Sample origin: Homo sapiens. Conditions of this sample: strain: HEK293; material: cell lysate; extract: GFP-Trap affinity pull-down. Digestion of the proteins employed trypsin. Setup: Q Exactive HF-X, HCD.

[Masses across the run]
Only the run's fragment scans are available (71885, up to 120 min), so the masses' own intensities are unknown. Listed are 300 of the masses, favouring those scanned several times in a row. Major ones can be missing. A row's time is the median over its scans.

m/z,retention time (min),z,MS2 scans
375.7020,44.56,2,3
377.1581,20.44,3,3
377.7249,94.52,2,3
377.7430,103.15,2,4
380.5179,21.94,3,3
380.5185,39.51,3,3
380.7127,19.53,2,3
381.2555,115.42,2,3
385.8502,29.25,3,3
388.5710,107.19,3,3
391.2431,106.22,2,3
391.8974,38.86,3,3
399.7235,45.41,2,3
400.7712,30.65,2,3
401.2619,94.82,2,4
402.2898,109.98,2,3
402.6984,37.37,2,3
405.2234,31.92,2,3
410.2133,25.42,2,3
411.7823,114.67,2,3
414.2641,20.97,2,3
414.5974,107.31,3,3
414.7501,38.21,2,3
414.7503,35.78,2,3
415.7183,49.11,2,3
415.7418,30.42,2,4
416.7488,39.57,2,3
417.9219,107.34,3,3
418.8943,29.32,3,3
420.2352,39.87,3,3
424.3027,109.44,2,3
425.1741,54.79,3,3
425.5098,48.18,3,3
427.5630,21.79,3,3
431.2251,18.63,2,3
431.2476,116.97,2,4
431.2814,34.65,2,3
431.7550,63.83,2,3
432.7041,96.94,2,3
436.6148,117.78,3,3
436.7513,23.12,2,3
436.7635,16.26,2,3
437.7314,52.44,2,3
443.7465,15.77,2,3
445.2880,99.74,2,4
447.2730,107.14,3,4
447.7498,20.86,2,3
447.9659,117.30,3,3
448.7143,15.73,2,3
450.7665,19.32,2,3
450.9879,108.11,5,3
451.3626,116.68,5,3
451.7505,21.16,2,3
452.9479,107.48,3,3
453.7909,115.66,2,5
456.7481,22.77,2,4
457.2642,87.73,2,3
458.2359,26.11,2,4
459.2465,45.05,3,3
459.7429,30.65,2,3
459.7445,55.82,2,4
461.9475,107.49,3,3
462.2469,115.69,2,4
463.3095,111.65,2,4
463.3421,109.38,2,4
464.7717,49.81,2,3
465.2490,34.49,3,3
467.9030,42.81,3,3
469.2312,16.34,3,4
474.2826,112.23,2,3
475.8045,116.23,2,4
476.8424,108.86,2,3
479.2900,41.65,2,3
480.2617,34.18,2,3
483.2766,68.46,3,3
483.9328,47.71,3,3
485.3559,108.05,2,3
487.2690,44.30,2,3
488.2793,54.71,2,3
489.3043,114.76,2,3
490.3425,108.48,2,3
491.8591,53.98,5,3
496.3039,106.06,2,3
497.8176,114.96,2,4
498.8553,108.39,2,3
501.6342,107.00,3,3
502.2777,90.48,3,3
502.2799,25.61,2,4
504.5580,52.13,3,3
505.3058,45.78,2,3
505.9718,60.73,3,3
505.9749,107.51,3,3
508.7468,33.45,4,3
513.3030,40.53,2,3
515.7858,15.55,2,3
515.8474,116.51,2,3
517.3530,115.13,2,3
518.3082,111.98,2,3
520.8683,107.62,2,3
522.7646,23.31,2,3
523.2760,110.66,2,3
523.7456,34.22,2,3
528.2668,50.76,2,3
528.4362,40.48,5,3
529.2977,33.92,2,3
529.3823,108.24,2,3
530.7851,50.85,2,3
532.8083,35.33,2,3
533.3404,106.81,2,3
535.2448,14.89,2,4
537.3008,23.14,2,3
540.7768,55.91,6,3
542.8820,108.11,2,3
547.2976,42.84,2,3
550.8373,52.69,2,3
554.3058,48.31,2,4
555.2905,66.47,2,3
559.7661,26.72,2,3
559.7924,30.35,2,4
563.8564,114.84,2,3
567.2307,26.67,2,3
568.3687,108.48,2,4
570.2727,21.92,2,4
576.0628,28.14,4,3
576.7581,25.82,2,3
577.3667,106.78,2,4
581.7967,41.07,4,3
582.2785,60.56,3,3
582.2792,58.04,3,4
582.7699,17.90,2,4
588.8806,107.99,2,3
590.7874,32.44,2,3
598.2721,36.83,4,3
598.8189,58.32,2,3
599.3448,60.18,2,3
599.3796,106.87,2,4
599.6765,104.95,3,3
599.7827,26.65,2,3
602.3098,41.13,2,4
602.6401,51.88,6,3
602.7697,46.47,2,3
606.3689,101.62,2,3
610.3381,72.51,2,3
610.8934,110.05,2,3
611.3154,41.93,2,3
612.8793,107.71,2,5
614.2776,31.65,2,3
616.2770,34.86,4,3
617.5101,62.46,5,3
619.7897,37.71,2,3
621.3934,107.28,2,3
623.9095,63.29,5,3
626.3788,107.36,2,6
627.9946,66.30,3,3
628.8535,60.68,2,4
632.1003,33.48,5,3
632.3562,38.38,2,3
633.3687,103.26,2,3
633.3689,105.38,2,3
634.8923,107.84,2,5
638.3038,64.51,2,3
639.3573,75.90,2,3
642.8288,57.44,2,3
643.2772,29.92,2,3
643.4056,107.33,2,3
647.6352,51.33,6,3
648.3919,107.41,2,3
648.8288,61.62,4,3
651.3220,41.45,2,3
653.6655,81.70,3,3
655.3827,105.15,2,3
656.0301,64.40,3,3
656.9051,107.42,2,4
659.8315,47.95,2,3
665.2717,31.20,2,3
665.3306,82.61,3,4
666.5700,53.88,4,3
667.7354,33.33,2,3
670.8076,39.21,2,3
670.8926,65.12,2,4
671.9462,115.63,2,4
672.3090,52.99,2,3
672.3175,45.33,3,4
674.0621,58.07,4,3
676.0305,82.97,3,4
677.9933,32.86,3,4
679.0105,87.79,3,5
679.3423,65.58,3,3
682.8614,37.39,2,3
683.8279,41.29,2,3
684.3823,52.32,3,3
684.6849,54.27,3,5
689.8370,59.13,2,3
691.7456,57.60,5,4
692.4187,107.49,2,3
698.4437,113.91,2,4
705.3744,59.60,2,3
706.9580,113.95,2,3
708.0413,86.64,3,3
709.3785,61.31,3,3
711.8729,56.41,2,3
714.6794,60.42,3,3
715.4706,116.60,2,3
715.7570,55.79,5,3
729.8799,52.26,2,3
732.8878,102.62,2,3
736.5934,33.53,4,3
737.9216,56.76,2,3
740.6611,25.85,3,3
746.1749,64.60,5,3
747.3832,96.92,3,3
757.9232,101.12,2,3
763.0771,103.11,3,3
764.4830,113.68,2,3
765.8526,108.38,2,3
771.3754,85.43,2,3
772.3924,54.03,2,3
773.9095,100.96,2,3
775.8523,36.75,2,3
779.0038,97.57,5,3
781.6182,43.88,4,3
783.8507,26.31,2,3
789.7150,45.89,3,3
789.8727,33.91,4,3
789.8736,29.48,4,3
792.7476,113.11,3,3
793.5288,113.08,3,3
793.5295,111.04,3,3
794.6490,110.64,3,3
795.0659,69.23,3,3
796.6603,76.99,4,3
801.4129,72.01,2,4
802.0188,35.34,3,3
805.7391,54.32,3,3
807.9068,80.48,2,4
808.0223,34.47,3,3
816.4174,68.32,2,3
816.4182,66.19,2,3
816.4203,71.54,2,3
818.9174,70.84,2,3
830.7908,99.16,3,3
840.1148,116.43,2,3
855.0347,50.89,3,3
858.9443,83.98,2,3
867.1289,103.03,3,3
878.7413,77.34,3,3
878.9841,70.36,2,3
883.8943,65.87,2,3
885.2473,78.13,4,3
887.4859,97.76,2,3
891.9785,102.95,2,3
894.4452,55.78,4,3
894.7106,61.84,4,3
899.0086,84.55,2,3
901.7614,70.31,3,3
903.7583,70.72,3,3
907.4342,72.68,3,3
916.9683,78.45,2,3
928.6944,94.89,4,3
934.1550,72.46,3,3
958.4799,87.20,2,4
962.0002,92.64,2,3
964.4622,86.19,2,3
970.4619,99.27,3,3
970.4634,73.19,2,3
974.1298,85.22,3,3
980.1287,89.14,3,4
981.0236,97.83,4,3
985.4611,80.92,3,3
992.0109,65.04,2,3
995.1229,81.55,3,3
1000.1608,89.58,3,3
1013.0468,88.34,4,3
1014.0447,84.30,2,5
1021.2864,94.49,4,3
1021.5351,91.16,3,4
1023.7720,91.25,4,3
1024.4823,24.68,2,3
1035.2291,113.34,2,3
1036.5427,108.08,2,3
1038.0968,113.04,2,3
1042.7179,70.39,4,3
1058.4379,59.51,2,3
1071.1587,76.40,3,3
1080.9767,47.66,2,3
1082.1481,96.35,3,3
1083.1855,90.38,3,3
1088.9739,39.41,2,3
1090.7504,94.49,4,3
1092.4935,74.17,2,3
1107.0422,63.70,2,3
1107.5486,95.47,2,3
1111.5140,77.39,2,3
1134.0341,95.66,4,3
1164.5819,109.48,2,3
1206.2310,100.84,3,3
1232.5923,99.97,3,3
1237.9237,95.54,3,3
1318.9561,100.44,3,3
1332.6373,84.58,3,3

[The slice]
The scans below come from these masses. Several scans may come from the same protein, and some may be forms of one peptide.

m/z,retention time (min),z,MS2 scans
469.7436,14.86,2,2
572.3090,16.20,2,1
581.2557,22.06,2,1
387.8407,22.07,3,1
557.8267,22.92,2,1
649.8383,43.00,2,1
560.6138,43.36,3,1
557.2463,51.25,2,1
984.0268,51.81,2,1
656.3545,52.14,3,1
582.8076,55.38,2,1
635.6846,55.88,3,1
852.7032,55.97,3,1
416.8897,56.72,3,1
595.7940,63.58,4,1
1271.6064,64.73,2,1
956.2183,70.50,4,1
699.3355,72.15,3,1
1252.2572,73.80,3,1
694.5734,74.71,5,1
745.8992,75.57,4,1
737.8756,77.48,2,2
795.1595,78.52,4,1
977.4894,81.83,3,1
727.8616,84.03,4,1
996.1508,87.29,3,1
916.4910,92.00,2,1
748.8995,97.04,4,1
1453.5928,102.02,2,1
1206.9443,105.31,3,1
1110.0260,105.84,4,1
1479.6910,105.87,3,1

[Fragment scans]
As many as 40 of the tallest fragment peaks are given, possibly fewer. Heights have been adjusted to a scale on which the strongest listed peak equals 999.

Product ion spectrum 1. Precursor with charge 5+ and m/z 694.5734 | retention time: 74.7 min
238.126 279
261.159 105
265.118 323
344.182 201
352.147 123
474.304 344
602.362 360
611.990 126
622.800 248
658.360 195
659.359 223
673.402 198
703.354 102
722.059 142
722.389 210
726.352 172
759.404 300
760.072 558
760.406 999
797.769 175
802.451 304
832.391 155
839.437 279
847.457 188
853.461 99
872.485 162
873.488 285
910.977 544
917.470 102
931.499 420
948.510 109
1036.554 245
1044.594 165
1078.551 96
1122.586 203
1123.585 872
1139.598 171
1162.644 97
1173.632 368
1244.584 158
Labelled peaks: 760.406 b19+++ iso1, 760.072 b19+++, 1173.632 y10-H2O, 602.362 y5, 474.304 y4, 802.451 y7, 722.389 b18+++ iso1, 673.402 y6, 797.769 b20+++, 1139.598 b19++, 722.059 b18+++, 1078.551 y9
Best candidate: LLKELEQNANHPHRIEIQNIFEEAQSLVR
How sure: probable
Source protein: BAG family molecular chaperone regulator 5 (BAG5, Q9UL15)
Likely co-fragmented peptide: TYSYLTPDLWK [z=2] - 265.118 b2, 658.360 y5, 759.404 y6, 872.485 y7, 1122.586 y9

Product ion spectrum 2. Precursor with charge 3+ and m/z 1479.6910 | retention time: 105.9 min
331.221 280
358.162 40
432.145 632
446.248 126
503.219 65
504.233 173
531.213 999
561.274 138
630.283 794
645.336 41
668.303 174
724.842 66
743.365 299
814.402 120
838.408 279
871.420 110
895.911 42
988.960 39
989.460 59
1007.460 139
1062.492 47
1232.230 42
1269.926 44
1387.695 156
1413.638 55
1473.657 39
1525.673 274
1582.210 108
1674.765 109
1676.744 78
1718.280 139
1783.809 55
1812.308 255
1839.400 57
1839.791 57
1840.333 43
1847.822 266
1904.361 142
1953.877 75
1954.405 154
Labelled peaks: 531.213 b4, 630.283 b5, 432.145 b3, 743.365 b6, 331.221 y2, 838.408 y15++, 1525.673 y26++, 668.303 y12++, 504.233 y8++, 1387.695 b13, 1007.460 y8, 561.274 y4, 446.248 y3, 814.402 b7, 871.420 b8, 724.842 y13++, 503.219 a4, 989.460 y8-H2O, 1783.809 y31++, 1062.492 y18++, 895.911 y16++, 358.162 internal-EEV, 988.960 y17++
Best candidate: [Acetyl]-MEEVVIAGMSGKLPESENLQEFWDNLIGGVDMVTDDDRR
How sure: secure
Source protein: Fatty acid synthase (FASN, P49327)

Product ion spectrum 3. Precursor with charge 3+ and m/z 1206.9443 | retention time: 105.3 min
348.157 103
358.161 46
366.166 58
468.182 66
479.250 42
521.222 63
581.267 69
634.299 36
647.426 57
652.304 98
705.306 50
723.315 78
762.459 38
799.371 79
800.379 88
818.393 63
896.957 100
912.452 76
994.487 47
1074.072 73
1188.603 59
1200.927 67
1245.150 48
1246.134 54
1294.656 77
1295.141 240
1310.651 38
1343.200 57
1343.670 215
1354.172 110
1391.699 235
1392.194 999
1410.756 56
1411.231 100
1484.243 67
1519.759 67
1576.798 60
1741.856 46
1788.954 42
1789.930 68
Labelled peaks: 1354.172 y26++, 896.957 y17++, 652.304 b6, 799.371 b7, 912.452 b8, 1074.072 y21++, 581.267 b5, 1484.243 y28++, 1519.759 y29++, 1200.927 p-H2O+++, 468.182 b4, 1188.603 y23++, 1245.150 y24++, 1310.651 y25++, 634.299 b6-H2O
Best candidate: HSQDLAFLSMLNDIAAVPATAMPFRGYAVLGGER
How sure: probable
Source protein: Fatty acid synthase (FASN, P49327)

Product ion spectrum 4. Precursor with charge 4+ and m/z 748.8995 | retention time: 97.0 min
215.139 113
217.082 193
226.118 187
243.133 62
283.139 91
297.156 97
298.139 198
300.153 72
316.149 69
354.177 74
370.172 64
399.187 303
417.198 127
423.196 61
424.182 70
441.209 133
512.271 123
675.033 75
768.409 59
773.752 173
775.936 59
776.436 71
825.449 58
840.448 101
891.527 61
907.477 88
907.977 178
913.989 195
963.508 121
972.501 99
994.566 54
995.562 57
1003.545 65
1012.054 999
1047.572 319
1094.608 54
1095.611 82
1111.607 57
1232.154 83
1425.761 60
Labelled peaks: 1012.054 y17++, 1047.572 y18++, 399.187 b4-H2O, 298.139 b3-H2O, 913.989 y15++, 217.082 b2, 226.118 internal-PQ, 773.752 y20+++, 417.198 b4, 512.271 b5-H2O, 215.139 internal-TI, 297.156 internal-PQA, 283.139 internal-GPQ, 1232.154 y22++, 675.033 y17+++, 354.177 internal-GPQA, 776.436 y13++ iso1, 316.149 b3, 1003.545 y17-NH3++, 370.172 internal-SGPQ, 775.936 y13++, 1111.607 y19++
Best candidate: DTVTISGPQAPVFEFVEQLRKEGVFAK
How sure: probable
Source protein: Fatty acid synthase (FASN, P49327)

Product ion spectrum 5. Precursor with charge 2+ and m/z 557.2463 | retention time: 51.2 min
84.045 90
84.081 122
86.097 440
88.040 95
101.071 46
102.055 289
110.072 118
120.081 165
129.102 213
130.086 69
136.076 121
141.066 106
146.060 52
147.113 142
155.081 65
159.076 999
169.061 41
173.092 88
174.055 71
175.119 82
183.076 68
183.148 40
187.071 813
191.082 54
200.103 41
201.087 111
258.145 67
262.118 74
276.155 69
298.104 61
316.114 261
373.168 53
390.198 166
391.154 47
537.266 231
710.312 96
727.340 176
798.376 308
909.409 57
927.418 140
Labelled peaks: nothing assigned
Best candidate: no confident match

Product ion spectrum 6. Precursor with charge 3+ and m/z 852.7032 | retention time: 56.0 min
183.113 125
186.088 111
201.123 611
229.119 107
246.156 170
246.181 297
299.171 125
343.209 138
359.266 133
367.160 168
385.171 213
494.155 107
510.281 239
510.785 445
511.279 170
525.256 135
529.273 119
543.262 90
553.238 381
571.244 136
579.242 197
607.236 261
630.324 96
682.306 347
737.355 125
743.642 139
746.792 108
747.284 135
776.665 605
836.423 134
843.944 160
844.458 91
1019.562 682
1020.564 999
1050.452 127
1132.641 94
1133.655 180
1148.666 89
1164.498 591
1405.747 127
Labelled peaks: 201.123 a2, 776.665 y21+++, 1164.498 y21++, 246.156 y2, 1050.452 y19++, 529.273 y5, 229.119 b2, 630.324 y6
Best candidate: EVPMCSD[Dehydrated]PEPRQEVPM[Oxidation]CTGPEAR
How sure: outside chance
Alternative assignments: EVPMCSDPE[Dehydrated]PRQEVPM[Oxidation]CTGPEAR, outside chance; EVPMCSDPEPRQE[Dehydrated]VPM[Oxidation]CTGPEAR, outside chance; EVPMCS[Dehydrated]DPEPRQEVPM[Oxidation]CTGPEAR, outside chance
Source protein: Constitutive coactivator of peroxisome proliferator-activated receptor gamma (FAM120B, Q96EK7), if the peptide is right

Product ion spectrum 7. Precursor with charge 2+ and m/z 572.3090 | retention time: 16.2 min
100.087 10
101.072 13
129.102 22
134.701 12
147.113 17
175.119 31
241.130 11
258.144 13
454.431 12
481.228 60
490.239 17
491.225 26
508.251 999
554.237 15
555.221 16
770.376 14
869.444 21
Labelled peaks: 129.102 y1-H2O, 869.444 b9, 147.113 y1, 770.376 b8, 101.072 immonium Q, 258.144 y2-NH3
Best candidate: ASGRTPEAVQK
How sure: probable
Source protein: Fatty acid synthase (FASN, P49327)

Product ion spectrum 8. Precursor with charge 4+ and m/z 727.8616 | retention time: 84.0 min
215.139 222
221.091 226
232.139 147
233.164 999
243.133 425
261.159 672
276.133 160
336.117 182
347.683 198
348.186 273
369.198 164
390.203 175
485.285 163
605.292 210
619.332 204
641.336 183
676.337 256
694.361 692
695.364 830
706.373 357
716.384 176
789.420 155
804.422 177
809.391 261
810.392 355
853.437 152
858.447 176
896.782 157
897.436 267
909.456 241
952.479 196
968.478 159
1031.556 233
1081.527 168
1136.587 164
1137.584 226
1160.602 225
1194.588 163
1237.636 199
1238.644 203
Labelled peaks: 1031.556 y9, 221.091 b2, 1160.602 y10, 336.117 b3, 716.384 y13++, 858.447 y23+++, 896.782 y24+++
Best candidate: GYDYGPHFQGILEASLEGDSGRLLWK
How sure: uncertain
Source protein: Fatty acid synthase (FASN, P49327), if the peptide is right
Likely co-fragmented peptide: FLEFQYLTGGLVDPEVHGR [z=3] - 232.139 y2, 261.159 b2, 369.198 y3, 390.203 b3, 694.361 y6, 809.391 y7

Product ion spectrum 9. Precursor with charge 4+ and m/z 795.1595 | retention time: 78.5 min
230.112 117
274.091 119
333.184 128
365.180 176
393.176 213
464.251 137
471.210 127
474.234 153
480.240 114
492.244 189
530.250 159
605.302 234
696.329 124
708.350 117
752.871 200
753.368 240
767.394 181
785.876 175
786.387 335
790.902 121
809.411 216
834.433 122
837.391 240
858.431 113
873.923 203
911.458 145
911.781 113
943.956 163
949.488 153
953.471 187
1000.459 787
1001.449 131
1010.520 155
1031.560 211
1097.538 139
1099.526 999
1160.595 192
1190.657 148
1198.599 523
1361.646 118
Labelled peaks: 753.368 b13++ iso1, 605.302 b5, 809.411 b14++, 1031.560 y9, 873.923 b15++, 752.871 b13++, 1160.595 y10, 943.956 b17-H2O++, 530.250 b9++, 911.458 b25+++, 696.329 b12++, 790.902 p-NH3++++, 858.431 y23+++
Best candidate: LRGYDYGPHFQGILEASLEGDSGRLLWK
How sure: probable
Source protein: Fatty acid synthase (FASN, P49327)
Likely co-fragmented peptide: GTAYVVYEDIFDAK [z=2] - 230.112 b3, 393.176 b4, 480.240 y4, 492.244 b5, 708.350 y6, 837.391 y7, 1000.459 y8, 1099.526 y9, 1198.599 y10

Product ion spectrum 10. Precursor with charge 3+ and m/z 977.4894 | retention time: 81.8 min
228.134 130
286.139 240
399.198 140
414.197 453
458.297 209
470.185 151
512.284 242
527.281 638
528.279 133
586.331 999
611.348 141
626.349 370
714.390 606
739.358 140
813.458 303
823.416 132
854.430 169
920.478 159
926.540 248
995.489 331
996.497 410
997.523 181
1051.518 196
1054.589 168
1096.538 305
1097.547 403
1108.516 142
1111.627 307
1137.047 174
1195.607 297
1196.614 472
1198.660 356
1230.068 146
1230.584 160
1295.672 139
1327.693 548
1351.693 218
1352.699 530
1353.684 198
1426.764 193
Labelled peaks: 1327.693 b13, 1097.547 y10 iso1, 1096.538 y10, 1137.047 y22++, 1230.068 y23++, 1108.516 y21++, 823.416 y7
Best candidate: ITSAVWGPLGECIIAGHESGELNQYSAK
How sure: uncertain
Alternative assignments: MGQLGLGNQTDAVPSPAQIMYNGQPITK as its M+1 isotope, outside chance
Source protein: Eukaryotic translation initiation factor 3 subunit I (EIF3I, Q13347), if the peptide is right

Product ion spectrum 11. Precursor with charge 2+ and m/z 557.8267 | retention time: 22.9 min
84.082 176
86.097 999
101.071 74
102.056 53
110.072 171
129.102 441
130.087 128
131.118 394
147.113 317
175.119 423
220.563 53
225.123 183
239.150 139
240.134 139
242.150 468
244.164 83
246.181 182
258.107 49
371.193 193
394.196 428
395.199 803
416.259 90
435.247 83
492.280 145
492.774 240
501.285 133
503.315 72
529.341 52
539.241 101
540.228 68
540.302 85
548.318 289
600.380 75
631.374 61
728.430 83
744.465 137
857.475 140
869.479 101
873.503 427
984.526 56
Labelled peaks: 86.097 immonium L/I, 242.150 b2, 129.102 y1-H2O, 873.503 y7, 147.113 y1, 492.774 y8-NH3++, 371.193 b3, 225.123 b2-NH3, 246.181 y2, 84.082 immonium K-NH3, 492.280 y8-H2O++, 744.465 y6, 501.285 y8++, 130.087 y1-NH3, 869.479 b7, 101.071 immonium Q, 503.315 y4, 631.374 y5, 984.526 y8-NH3, 102.056 immonium E, 258.107 internal-QE
Best candidate: LQEIQKEVK
How sure: secure
Source protein: BAG family molecular chaperone regulator 5 (BAG5, Q9UL15)

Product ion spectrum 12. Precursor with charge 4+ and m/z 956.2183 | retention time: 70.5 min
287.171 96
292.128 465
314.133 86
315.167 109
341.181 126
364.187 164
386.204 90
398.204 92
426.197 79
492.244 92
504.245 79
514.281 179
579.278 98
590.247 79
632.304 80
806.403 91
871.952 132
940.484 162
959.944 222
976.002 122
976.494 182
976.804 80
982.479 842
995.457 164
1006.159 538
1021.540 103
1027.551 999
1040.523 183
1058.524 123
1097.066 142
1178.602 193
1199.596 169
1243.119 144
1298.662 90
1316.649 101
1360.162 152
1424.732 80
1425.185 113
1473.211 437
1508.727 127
Labelled peaks: 1027.551 y9, 982.479 y27+++, 1006.159 y28+++, 292.128 internal-YQ, 1473.211 y27++, 1178.602 y22++, 1040.523 y20++, 514.281 y9++, 1199.596 y11, 364.187 b3, 940.484 y18++, 1360.162 y25++, 1243.119 y23++, 1097.066 y21++, 871.952 y17++, 1508.727 y28++, 976.002 y19++, 315.167 internal-SAGV, 1316.649 y24++, 579.278 b5, 287.171 internal-GTK, 492.244 b4, 806.403 b8, 1298.662 y12, 386.204 internal-NGIT, 314.133 internal-PES, 632.304 b6-H2O, 590.247 internal-PESFE
Best candidate: SLYQSAGVAPESFEYIEAHGTGTKVGDPQELNGITR
How sure: probable
Source protein: Fatty acid synthase (FASN, P49327)

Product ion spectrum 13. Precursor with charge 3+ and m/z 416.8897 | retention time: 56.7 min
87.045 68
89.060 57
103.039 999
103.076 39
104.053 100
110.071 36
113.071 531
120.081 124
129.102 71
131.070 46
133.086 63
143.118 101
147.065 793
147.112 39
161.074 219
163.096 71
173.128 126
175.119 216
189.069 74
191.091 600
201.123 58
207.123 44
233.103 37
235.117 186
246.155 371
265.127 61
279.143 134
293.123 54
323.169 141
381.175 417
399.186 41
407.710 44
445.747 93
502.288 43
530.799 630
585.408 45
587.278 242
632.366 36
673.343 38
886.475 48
Labelled peaks: 530.799 y9++, 161.074 a2, 175.119 y1, 104.053 immonium M, 445.747 y7++, 189.069 b2, 502.288 y8++, 673.343 y5-NH3
Best candidate: GMGLSLMRLDR
How sure: probable
Source protein: Fatty acid synthase (FASN, P49327)

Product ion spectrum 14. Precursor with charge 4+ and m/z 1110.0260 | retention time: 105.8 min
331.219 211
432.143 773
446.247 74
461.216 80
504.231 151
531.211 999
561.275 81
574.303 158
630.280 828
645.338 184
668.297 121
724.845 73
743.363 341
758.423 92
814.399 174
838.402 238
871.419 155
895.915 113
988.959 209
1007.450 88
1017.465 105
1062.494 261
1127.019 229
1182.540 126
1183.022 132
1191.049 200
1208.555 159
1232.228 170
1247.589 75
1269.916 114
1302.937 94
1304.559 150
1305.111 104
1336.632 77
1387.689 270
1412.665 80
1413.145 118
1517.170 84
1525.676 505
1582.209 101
Same neutral mass as scan 2, in a different charge state and at about the same time. The peaks in common include that scan's y8++, y12++, y13++, y15++, y16++, y17++, y18++ and y26++.
Labelled peaks: 531.211 b4, 630.280 b5, 432.143 b3, 1525.676 y26++, 743.363 b6, 1387.689 b13, 1062.494 y18++, 838.402 y15++, 1127.019 y19++, 331.219 y2, 988.959 y17++, 1191.049 y20++, 814.399 b7, 1232.228 y33+++, 1208.555 y32+++, 871.419 b8, 504.231 y8++, 1182.540 y20-NH3++, 668.297 y12++, 1269.916 y34+++, 895.915 y16++, 1017.465 y26+++, 1582.209 y27++, 1302.937 y35+++, 1007.450 y8, 1517.170 y26-NH3++, 561.275 y4, 1412.665 y24++, 1247.589 y21++, 446.247 y3, 724.845 y13++
Best candidate: [Acetyl]-MEEVVIAGMSGKLPESENLQEFWDNLIGGVDMVTDDDRR
How sure: secure
Source protein: Fatty acid synthase (FASN, P49327)

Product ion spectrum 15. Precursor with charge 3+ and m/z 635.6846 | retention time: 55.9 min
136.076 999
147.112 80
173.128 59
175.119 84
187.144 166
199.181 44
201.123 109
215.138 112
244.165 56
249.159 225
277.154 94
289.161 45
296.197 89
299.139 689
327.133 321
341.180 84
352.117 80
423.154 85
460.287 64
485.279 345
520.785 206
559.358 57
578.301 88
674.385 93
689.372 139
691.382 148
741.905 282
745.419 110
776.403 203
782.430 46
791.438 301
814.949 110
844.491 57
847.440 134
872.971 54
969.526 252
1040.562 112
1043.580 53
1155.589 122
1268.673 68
Labelled peaks: 136.076 immonium Y, 249.159 a2, 814.949 y15++, 745.419 y7, 277.154 b2, 674.385 y6, 175.119 y1, 1268.673 y12-H2O, 460.287 y4, 844.491 y8, 559.358 y5, 1043.580 y10
Best candidate: LYTLQDKAQVADVVVSR
How sure: secure
Source protein: Fatty acid synthase (FASN, P49327)

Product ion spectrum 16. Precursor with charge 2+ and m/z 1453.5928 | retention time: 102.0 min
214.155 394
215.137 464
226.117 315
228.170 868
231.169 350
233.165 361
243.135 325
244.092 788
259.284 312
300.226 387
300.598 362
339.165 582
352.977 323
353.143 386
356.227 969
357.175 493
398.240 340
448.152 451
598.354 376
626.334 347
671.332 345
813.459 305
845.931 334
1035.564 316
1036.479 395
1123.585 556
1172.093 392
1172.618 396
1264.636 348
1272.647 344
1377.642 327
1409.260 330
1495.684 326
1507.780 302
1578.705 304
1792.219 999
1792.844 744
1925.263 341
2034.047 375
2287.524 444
Labelled peaks: nothing assigned
Best candidate: none found

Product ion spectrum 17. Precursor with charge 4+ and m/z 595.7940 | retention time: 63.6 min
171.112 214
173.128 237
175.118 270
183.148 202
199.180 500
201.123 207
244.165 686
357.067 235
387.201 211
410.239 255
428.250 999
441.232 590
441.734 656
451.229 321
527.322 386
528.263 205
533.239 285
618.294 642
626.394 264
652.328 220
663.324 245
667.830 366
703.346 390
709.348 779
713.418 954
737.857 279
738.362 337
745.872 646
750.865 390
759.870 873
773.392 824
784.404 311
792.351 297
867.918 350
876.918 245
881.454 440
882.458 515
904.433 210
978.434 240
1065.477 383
Labelled peaks: 773.392 b8, 618.294 y10++, 703.346 y12++, 1065.477 y8, 667.830 y11++, 451.229 b4, 533.239 y8++, 175.118 y1, 663.324 y5, 387.201 b8++, 904.433 b9
Best candidate: EAHLPPGAMAAVGLSWEECKQR
How sure: secure
Source protein: Fatty acid synthase (FASN, P49327)

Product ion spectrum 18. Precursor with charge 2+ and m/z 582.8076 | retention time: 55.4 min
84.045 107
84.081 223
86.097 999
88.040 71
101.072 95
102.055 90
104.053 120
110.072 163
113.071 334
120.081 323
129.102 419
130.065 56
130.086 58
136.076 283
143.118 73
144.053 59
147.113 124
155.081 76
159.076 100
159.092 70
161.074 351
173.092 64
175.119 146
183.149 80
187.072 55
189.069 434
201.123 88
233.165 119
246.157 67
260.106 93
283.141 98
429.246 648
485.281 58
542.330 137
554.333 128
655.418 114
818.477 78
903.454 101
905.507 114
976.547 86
Labelled peaks: 86.097 immonium L/I, 429.246 y4, 189.069 b2, 129.102 y1-H2O, 161.074 a2, 136.076 immonium Y, 84.081 immonium K-NH3, 542.330 y5, 147.113 y1, 104.053 immonium M, 905.507 y8, 655.418 y6, 84.045 immonium Q-NH3, 159.076 internal-AS, 283.141 internal-PGQ, 101.072 immonium Q, 260.106 b3, 976.547 y9, 818.477 y7, 155.081 internal-PG, 130.086 y1-NH3
Best candidate: GMASYLLPGQK
How sure: secure
Source protein: Constitutive coactivator of peroxisome proliferator-activated receptor gamma (FAM120B, Q96EK7)

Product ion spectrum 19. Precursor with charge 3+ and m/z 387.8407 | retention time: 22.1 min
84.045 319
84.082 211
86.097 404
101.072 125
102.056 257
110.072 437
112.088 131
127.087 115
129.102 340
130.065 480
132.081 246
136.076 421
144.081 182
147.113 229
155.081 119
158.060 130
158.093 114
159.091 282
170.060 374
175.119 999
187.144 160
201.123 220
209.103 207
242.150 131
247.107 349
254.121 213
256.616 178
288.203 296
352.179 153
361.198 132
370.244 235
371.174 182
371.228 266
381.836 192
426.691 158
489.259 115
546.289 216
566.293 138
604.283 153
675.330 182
Labelled peaks: 175.119 y1, 110.072 immonium H, 136.076 immonium Y, 84.045 immonium E-H2O, 159.091 immonium W, 102.056 immonium E, 381.836 p-H2O+++, 371.174 y5++, 426.691 y6-H2O++, 604.283 y4, 361.198 y2, 112.088 immonium R-NH3, 101.072 a1, 489.259 y3, 158.093 y1-NH3
Best candidate: QYEHDQWR
How sure: secure
Source protein: Constitutive coactivator of peroxisome proliferator-activated receptor gamma (FAM120B, Q96EK7)

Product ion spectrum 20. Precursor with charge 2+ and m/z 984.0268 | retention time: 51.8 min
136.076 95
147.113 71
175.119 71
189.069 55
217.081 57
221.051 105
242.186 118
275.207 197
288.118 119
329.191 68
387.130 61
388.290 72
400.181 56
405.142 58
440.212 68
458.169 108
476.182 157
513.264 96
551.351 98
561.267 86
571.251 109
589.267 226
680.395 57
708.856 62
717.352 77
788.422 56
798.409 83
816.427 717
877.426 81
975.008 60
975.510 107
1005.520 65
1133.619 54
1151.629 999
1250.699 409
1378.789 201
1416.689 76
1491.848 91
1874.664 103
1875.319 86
Labelled peaks: 1151.629 y10, 816.427 b8, 1250.699 y11, 589.267 b6, 1378.789 y12, 275.207 y2, 476.182 b5, 288.118 internal-SEA, 242.186 internal-LK, 571.251 b6-H2O, 458.169 b5-H2O, 975.510 p-NH3++, 551.351 y4, 136.076 immonium Y, 561.267 a6, 798.409 b8-H2O, 717.352 b7, 1416.689 b14, 388.290 y3, 147.113 y1, 708.856 b14++, 387.130 b4-H2O, 975.008 p-H2O++, 405.142 b4, 217.081 internal-SE, 680.395 y5, 189.069 b2, 1133.619 y10-H2O
Best candidate: GMSEALKVPSSTVEYLKK
How sure: secure
Source protein: Mth938 domain-containing protein (AAMDC, Q9H7C9)

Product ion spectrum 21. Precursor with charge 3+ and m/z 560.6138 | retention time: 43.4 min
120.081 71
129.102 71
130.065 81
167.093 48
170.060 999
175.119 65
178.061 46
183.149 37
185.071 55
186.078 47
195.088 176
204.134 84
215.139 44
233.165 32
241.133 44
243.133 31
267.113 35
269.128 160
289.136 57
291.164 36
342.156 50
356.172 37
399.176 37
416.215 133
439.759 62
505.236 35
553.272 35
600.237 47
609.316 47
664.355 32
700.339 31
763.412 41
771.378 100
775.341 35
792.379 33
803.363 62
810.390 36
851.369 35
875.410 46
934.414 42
Labelled peaks: 195.088 b2, 416.215 y4, 771.378 y7, 204.134 y2, 120.081 immonium F, 129.102 y1-H2O, 342.156 b3, 167.093 a2, 609.316 b6, 356.172 internal-AFH, 399.176 b4, 810.390 b8, 553.272 y5, 792.379 b8-H2O, 700.339 y6
Best candidate: GHFGPINSVAFHPDGK
How sure: secure
Source protein: Eukaryotic translation initiation factor 3 subunit I (EIF3I, Q13347)

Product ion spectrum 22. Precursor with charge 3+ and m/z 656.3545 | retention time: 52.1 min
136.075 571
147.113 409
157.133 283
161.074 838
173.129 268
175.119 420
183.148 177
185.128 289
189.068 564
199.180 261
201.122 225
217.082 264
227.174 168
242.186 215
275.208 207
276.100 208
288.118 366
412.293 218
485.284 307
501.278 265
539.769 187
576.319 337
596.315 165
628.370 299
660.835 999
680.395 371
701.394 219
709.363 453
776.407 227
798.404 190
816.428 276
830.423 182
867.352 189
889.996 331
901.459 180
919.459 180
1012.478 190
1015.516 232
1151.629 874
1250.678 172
The same neutral mass as scan 20, in a different charge state and at about the same time. Recurring here: that scan's b2, b8, y1, y2, y5 and y10.
Labelled peaks: 1151.629 y10, 161.074 a2, 136.075 immonium Y, 189.068 b2, 147.113 y1, 680.395 y5, 288.118 internal-SEA, 576.319 y10++, 889.996 y16++, 185.128 internal-AL, 157.133 internal-AL-CO, 816.428 b8, 173.129 internal-TV-CO, 217.082 internal-SE, 201.122 internal-TV, 412.293 internal-ALKV, 242.186 internal-LK, 276.100 b3, 275.208 y2
Best candidate: GMSEALKVPSSTVEYLKK
How sure: probable
Source protein: Mth938 domain-containing protein (AAMDC, Q9H7C9)

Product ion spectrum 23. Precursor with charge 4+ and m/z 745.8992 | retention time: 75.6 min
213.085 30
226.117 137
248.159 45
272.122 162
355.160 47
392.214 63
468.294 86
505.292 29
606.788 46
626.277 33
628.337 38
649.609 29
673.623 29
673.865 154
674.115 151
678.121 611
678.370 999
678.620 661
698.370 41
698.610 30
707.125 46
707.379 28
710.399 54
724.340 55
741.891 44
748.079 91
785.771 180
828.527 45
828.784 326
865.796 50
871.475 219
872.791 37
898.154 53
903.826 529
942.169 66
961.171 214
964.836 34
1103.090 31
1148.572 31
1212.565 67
Labelled peaks: 678.370 y25++++ iso1, 678.620 y25++++ iso2, 678.121 y25++++, 903.826 y25+++, 828.784 y23+++, 871.475 y24+++, 961.171 y27+++, 785.771 y22+++, 272.122 b3, 748.079 y21+++, 942.169 y26+++, 392.214 y4, 355.160 internal-PQE, 828.527 y8, 248.159 y2, 626.277 b6, 505.292 y5
Best candidate: VGDPQELNGITRALCATRQEPLLIGSTK
How sure: probable
Source protein: Fatty acid synthase (FASN, P49327)

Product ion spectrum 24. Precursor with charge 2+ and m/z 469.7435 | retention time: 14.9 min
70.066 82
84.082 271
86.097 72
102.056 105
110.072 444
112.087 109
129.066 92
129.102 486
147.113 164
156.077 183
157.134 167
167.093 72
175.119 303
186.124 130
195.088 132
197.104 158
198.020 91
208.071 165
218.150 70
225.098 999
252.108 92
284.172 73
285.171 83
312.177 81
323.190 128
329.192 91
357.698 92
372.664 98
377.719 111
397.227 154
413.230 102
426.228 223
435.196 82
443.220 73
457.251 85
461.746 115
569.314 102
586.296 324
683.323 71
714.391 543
Labelled peaks: 225.098 b2, 714.391 y6, 110.072 immonium H, 586.296 y5, 175.119 y1, 84.082 immonium K-NH3, 426.228 y7++, 197.104 a2, 112.087 immonium R-NH3, 102.056 immonium E, 357.698 y6++, 329.192 y3, 457.251 y4, 70.066 immonium P
Best candidate: SHKEQPGR
How sure: secure
Source protein: Constitutive coactivator of peroxisome proliferator-activated receptor gamma (FAM120B, Q96EK7)

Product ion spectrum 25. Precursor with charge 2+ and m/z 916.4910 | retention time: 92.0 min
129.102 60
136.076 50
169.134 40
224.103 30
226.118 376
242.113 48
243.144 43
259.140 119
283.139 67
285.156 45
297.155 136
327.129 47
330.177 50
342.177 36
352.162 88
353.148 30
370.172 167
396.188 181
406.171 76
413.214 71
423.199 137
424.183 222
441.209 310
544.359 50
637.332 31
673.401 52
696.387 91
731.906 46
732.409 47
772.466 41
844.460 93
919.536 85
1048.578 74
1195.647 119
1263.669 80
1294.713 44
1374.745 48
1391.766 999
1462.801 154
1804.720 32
Labelled peaks: 1391.766 y11, 226.118 internal-PQ, 441.209 b5, 424.183 b5-NH3, 370.172 b4, 1462.801 y12, 423.199 b5-H2O, 297.155 internal-PQA, 1195.647 y9, 844.460 y14++, 696.387 y11++, 352.162 b4-H2O, 919.536 y7, 1048.578 y8, 413.214 a5, 283.139 internal-GPQ, 129.102 y1-H2O, 673.401 y5, 544.359 y4, 242.113 b3, 1374.745 y11-NH3, 732.409 y12++ iso1, 731.906 y12++, 1294.713 y10, 772.466 y6, 342.177 a4, 637.332 b7, 353.148 b4-NH3, 224.103 b3-H2O
Best candidate: SGPQAPVFEFVEQLRK
How sure: secure
Source protein: Fatty acid synthase (FASN, P49327)

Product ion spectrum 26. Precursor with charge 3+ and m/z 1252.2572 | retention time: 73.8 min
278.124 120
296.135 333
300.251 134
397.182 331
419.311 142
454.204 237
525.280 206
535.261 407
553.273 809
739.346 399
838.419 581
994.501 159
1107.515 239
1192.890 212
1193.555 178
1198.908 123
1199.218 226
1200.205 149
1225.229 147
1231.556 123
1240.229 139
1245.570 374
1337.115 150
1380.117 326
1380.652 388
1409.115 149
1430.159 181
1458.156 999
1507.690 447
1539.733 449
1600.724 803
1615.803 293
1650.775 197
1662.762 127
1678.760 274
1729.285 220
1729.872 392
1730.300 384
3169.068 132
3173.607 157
Labelled peaks: 1458.156 y28++, 553.273 b6, 1600.724 y30++, 838.419 b8, 1539.733 y14, 1507.690 y29++, 535.261 b6-H2O, 739.346 b7, 1245.570 p-H2O+++, 296.135 b3, 397.182 b4, 1380.117 y26++, 1678.760 y32++, 1107.515 b22++, 454.204 b5, 1729.285 y33++, 994.501 b10, 278.124 b3-H2O
Best candidate: GTHTGVWVGVSGSETSEALSRDPETLVGYSMVGCQR as its M+2 isotope
How sure: uncertain
Source protein: Fatty acid synthase (FASN, P49327), if the peptide is right

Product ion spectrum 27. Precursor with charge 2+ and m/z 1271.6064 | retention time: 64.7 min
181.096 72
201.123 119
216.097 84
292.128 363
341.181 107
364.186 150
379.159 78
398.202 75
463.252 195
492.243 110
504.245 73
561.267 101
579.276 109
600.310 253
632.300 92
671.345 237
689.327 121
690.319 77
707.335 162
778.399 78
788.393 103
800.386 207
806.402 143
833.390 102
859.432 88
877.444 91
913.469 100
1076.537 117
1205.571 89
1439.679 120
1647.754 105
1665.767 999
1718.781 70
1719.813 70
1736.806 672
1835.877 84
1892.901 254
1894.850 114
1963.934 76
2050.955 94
Relative to scan 12, this peptide measures about 1279.65 Da lighter. Recurring here: that scan's b3, b4, b5 and b8. Shifted by that mass, divided by the ion's charge: that scan's y27++ to 833.390 (y15++ here).
Labelled peaks: 1665.767 y15, 1736.806 y16, 292.128 internal-YQ, 1892.901 y18, 600.310 y6, 671.345 y7, 800.386 y8, 463.252 y5, 707.335 b7, 364.186 b3, 806.402 b8, 689.327 b7-H2O, 1439.679 y13, 201.123 b2, 1076.537 y10, 492.243 b4, 579.276 b5, 1647.754 y15-H2O, 788.393 b8-H2O, 833.390 y15++, 561.267 b5-H2O, 913.469 y9, 2050.955 y20, 632.300 b6-H2O, 877.444 b9, 1205.571 y11, 859.432 b9-H2O, 1835.877 y17, 216.097 internal-QS, 379.159 internal-YQS, 1963.934 y19, 1718.781 y16-H2O
Best candidate: SLYQSAGVAPESFEYIEAHGTGTK
How sure: secure
Source protein: Fatty acid synthase (FASN, P49327)

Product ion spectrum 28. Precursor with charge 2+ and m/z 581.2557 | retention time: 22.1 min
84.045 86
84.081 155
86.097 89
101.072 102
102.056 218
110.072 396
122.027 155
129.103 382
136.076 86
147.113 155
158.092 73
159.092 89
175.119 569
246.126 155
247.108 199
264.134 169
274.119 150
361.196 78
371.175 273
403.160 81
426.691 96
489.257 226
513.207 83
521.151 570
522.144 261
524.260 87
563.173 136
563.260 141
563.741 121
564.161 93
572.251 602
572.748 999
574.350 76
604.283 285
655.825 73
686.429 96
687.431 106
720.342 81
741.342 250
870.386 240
Same neutral mass as scan 19, at another charge and at about the same time. The peaks in common include scan 19's y1, y2, y3, y4 and y5++.
Labelled peaks: 572.748 p-NH3++, 572.251 p-H2O++, 175.119 y1, 110.072 immonium H, 604.283 y4, 371.175 y5++, 741.342 y5, 870.386 y6, 489.257 y3, 102.056 immonium E, 264.134 a2, 274.119 b2-H2O, 101.072 a1, 426.691 y6-H2O++, 159.092 immonium W, 84.045 immonium E-H2O, 136.076 immonium Y, 403.160 b3-H2O, 361.196 y2, 158.092 y1-NH3
Best candidate: QYEHDQWR
How sure: secure
Source protein: Constitutive coactivator of peroxisome proliferator-activated receptor gamma (FAM120B, Q96EK7)

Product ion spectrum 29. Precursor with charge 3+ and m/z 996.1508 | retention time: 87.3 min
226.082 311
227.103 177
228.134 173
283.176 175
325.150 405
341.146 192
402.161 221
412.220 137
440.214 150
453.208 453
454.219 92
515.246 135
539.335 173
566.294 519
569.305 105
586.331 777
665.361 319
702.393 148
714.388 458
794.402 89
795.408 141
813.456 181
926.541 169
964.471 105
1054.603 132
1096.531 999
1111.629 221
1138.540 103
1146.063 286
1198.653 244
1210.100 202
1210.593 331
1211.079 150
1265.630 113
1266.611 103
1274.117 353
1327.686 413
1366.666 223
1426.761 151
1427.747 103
Labelled peaks: 1096.531 y19++, 1274.117 y22++, 1210.593 y21++ iso1, 1146.063 y20++, 1210.100 y21++, 341.146 b4, 440.214 b5, 412.220 a5
Best candidate: GGPEVQQVPAGERPLWFICSGMGTQWR
How sure: uncertain
Source protein: Fatty acid synthase (FASN, P49327), if the peptide is right

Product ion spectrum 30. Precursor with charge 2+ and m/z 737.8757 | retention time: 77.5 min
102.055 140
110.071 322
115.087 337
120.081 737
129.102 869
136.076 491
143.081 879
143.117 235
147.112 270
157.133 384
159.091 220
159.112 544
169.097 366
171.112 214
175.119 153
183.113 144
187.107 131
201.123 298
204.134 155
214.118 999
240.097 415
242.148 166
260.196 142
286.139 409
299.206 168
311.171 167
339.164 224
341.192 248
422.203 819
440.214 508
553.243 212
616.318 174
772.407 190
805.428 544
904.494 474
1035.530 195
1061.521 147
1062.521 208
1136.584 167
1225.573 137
Labelled peaks: 129.102 y1-H2O, 422.203 b4-H2O, 805.428 y7, 440.214 b4, 904.494 y8, 240.097 b2, 147.112 y1, 339.164 b3, 553.243 b5-H2O, 1035.530 y9, 311.171 a3, 1136.584 y10, 260.196 y2, 102.055 immonium E
Best candidate: [Gln->pyro-Glu]-QQVTMVSDTEILK
How sure: secure
Source protein: Constitutive coactivator of peroxisome proliferator-activated receptor gamma (FAM120B, Q96EK7)

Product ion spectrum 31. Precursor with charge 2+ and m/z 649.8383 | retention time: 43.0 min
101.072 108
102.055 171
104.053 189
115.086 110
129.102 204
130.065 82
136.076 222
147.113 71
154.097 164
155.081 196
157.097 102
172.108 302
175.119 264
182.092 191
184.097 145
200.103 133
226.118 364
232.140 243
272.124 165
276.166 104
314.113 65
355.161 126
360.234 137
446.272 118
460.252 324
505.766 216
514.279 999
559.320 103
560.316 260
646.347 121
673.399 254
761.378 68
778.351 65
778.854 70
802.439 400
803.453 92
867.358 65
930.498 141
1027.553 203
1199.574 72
Labelled peaks: 514.279 y9++, 802.439 y7, 226.118 internal-PQ, 175.119 y1, 560.316 y5, 673.399 y6, 505.766 y9-NH3++, 129.102 a2, 1027.553 y9, 102.055 immonium E, 272.124 b3, 930.498 y8, 355.161 internal-PQE, 446.272 y4, 101.072 immonium Q, 276.166 y2, 157.097 b2
Best candidate: VGDPQELNGITR
How sure: secure
Source protein: Fatty acid synthase (FASN, P49327)

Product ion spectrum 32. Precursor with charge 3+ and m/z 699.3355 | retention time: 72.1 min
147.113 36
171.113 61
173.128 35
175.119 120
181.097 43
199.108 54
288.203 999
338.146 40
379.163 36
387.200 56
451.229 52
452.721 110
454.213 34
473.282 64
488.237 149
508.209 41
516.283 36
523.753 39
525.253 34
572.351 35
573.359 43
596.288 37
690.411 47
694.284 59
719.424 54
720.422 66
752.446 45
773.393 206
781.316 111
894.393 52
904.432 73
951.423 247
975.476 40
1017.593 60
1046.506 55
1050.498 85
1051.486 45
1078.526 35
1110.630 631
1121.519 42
Relative to scan 17, this peptide measures about 284.16 Da lighter. Shared peaks include scan 17's b4, b8, b8++ and b9. Moved by the same mass: that scan's y5 to 379.163 (y3 here), y8 to 781.316 (y6 here).
Labelled peaks: 951.423 y8, 773.393 b8, 488.237 b10++, 781.316 y6, 452.721 b9++, 1050.498 y9, 904.432 b9, 694.284 y5, 387.200 b8++, 1046.506 b11, 894.393 y7, 451.229 b4, 1121.519 y10, 508.209 y4, 338.146 b3, 975.476 b10, 523.753 b11++, 379.163 y3, 147.113 y1, 454.213 internal-PPGAM
Best candidate: EAHLPPGAMAAVGLSWEECK
How sure: secure
Source protein: Fatty acid synthase (FASN, P49327)

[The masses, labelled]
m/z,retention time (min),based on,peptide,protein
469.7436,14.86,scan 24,SHKEQPGR,FAM120B
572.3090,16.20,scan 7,ASGRTPEAVQK,FASN
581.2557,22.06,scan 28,QYEHDQWR,FAM120B
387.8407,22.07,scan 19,QYEHDQWR,FAM120B
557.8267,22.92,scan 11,LQEIQKEVK,BAG5
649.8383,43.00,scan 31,VGDPQELNGITR,FASN
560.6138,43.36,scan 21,GHFGPINSVAFHPDGK,EIF3I
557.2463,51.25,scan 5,unlabelled,-
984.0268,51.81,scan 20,GMSEALKVPSSTVEYLKK,AAMDC
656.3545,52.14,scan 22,GMSEALKVPSSTVEYLKK,AAMDC
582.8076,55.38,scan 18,GMASYLLPGQK,FAM120B
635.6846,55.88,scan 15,LYTLQDKAQVADVVVSR,FASN
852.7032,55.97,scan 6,EVPMCSD[Dehydrated]PEPRQEVPM[Oxidation]CTGPEAR (only a guess),"FAM120B, if the peptide is right"
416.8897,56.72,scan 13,GMGLSLMRLDR,FASN
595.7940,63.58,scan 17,EAHLPPGAMAAVGLSWEECKQR,FASN
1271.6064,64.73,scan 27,SLYQSAGVAPESFEYIEAHGTGTK,FASN
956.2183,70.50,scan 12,SLYQSAGVAPESFEYIEAHGTGTKVGDPQELNGITR,FASN
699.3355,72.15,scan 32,EAHLPPGAMAAVGLSWEECK,FASN
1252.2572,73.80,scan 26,GTHTGVWVGVSGSETSEALSRDPETLVGYSMVGCQR as its M+2 isotope (uncertain),"FASN, if the peptide is right"
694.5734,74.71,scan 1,LLKELEQNANHPHRIEIQNIFEEAQSLVR,BAG5
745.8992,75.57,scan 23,VGDPQELNGITRALCATRQEPLLIGSTK,FASN
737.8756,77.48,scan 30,[Gln->pyro-Glu]-QQVTMVSDTEILK,FAM120B
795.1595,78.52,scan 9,LRGYDYGPHFQGILEASLEGDSGRLLWK,FASN
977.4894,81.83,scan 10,ITSAVWGPLGECIIAGHESGELNQYSAK (uncertain),"EIF3I, if the peptide is right"
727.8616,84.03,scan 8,GYDYGPHFQGILEASLEGDSGRLLWK (uncertain),"FASN, if the peptide is right"
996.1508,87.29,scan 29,GGPEVQQVPAGERPLWFICSGMGTQWR (uncertain),"FASN, if the peptide is right"
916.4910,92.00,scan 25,SGPQAPVFEFVEQLRK,FASN
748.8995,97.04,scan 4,DTVTISGPQAPVFEFVEQLRKEGVFAK,FASN
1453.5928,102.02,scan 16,unlabelled,-
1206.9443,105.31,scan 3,HSQDLAFLSMLNDIAAVPATAMPFRGYAVLGGER,FASN
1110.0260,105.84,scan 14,[Acetyl]-MEEVVIAGMSGKLPESENLQEFWDNLIGGVDMVTDDDRR,FASN
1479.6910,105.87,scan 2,[Acetyl]-MEEVVIAGMSGKLPESENLQEFWDNLIGGVDMVTDDDRR,FASN

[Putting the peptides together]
- Scans 1 and 11: 2 peptides of BAG family molecular chaperone regulator 5 (BAG5, Q9UL15). These scans cover residues 13-21 and 78-106 of its 447 residues.
- Scans 2, 3, 4, 7, 9, 12, 13, 14, 15, 17, 23, 25, 27, 31 and 32: 14 peptides of Fatty acid synthase (FASN, P49327). These scans cover residues 1-39, 275-326, 426-436, 444-477, 505-515, 612-633, 647-673, 996-1023 and 1066-1082 of its 2511 residues. Scans 8, 26 and 29 may belong here too.
- Scans 18, 19, 24, 28 and 30: 4 peptides of Constitutive coactivator of peroxisome proliferator-activated receptor gamma (FAM120B, Q96EK7). These scans cover residues 121-128, 300-310, 566-578 and 901-908 of its 910 residues. Scan 6 may belong here too.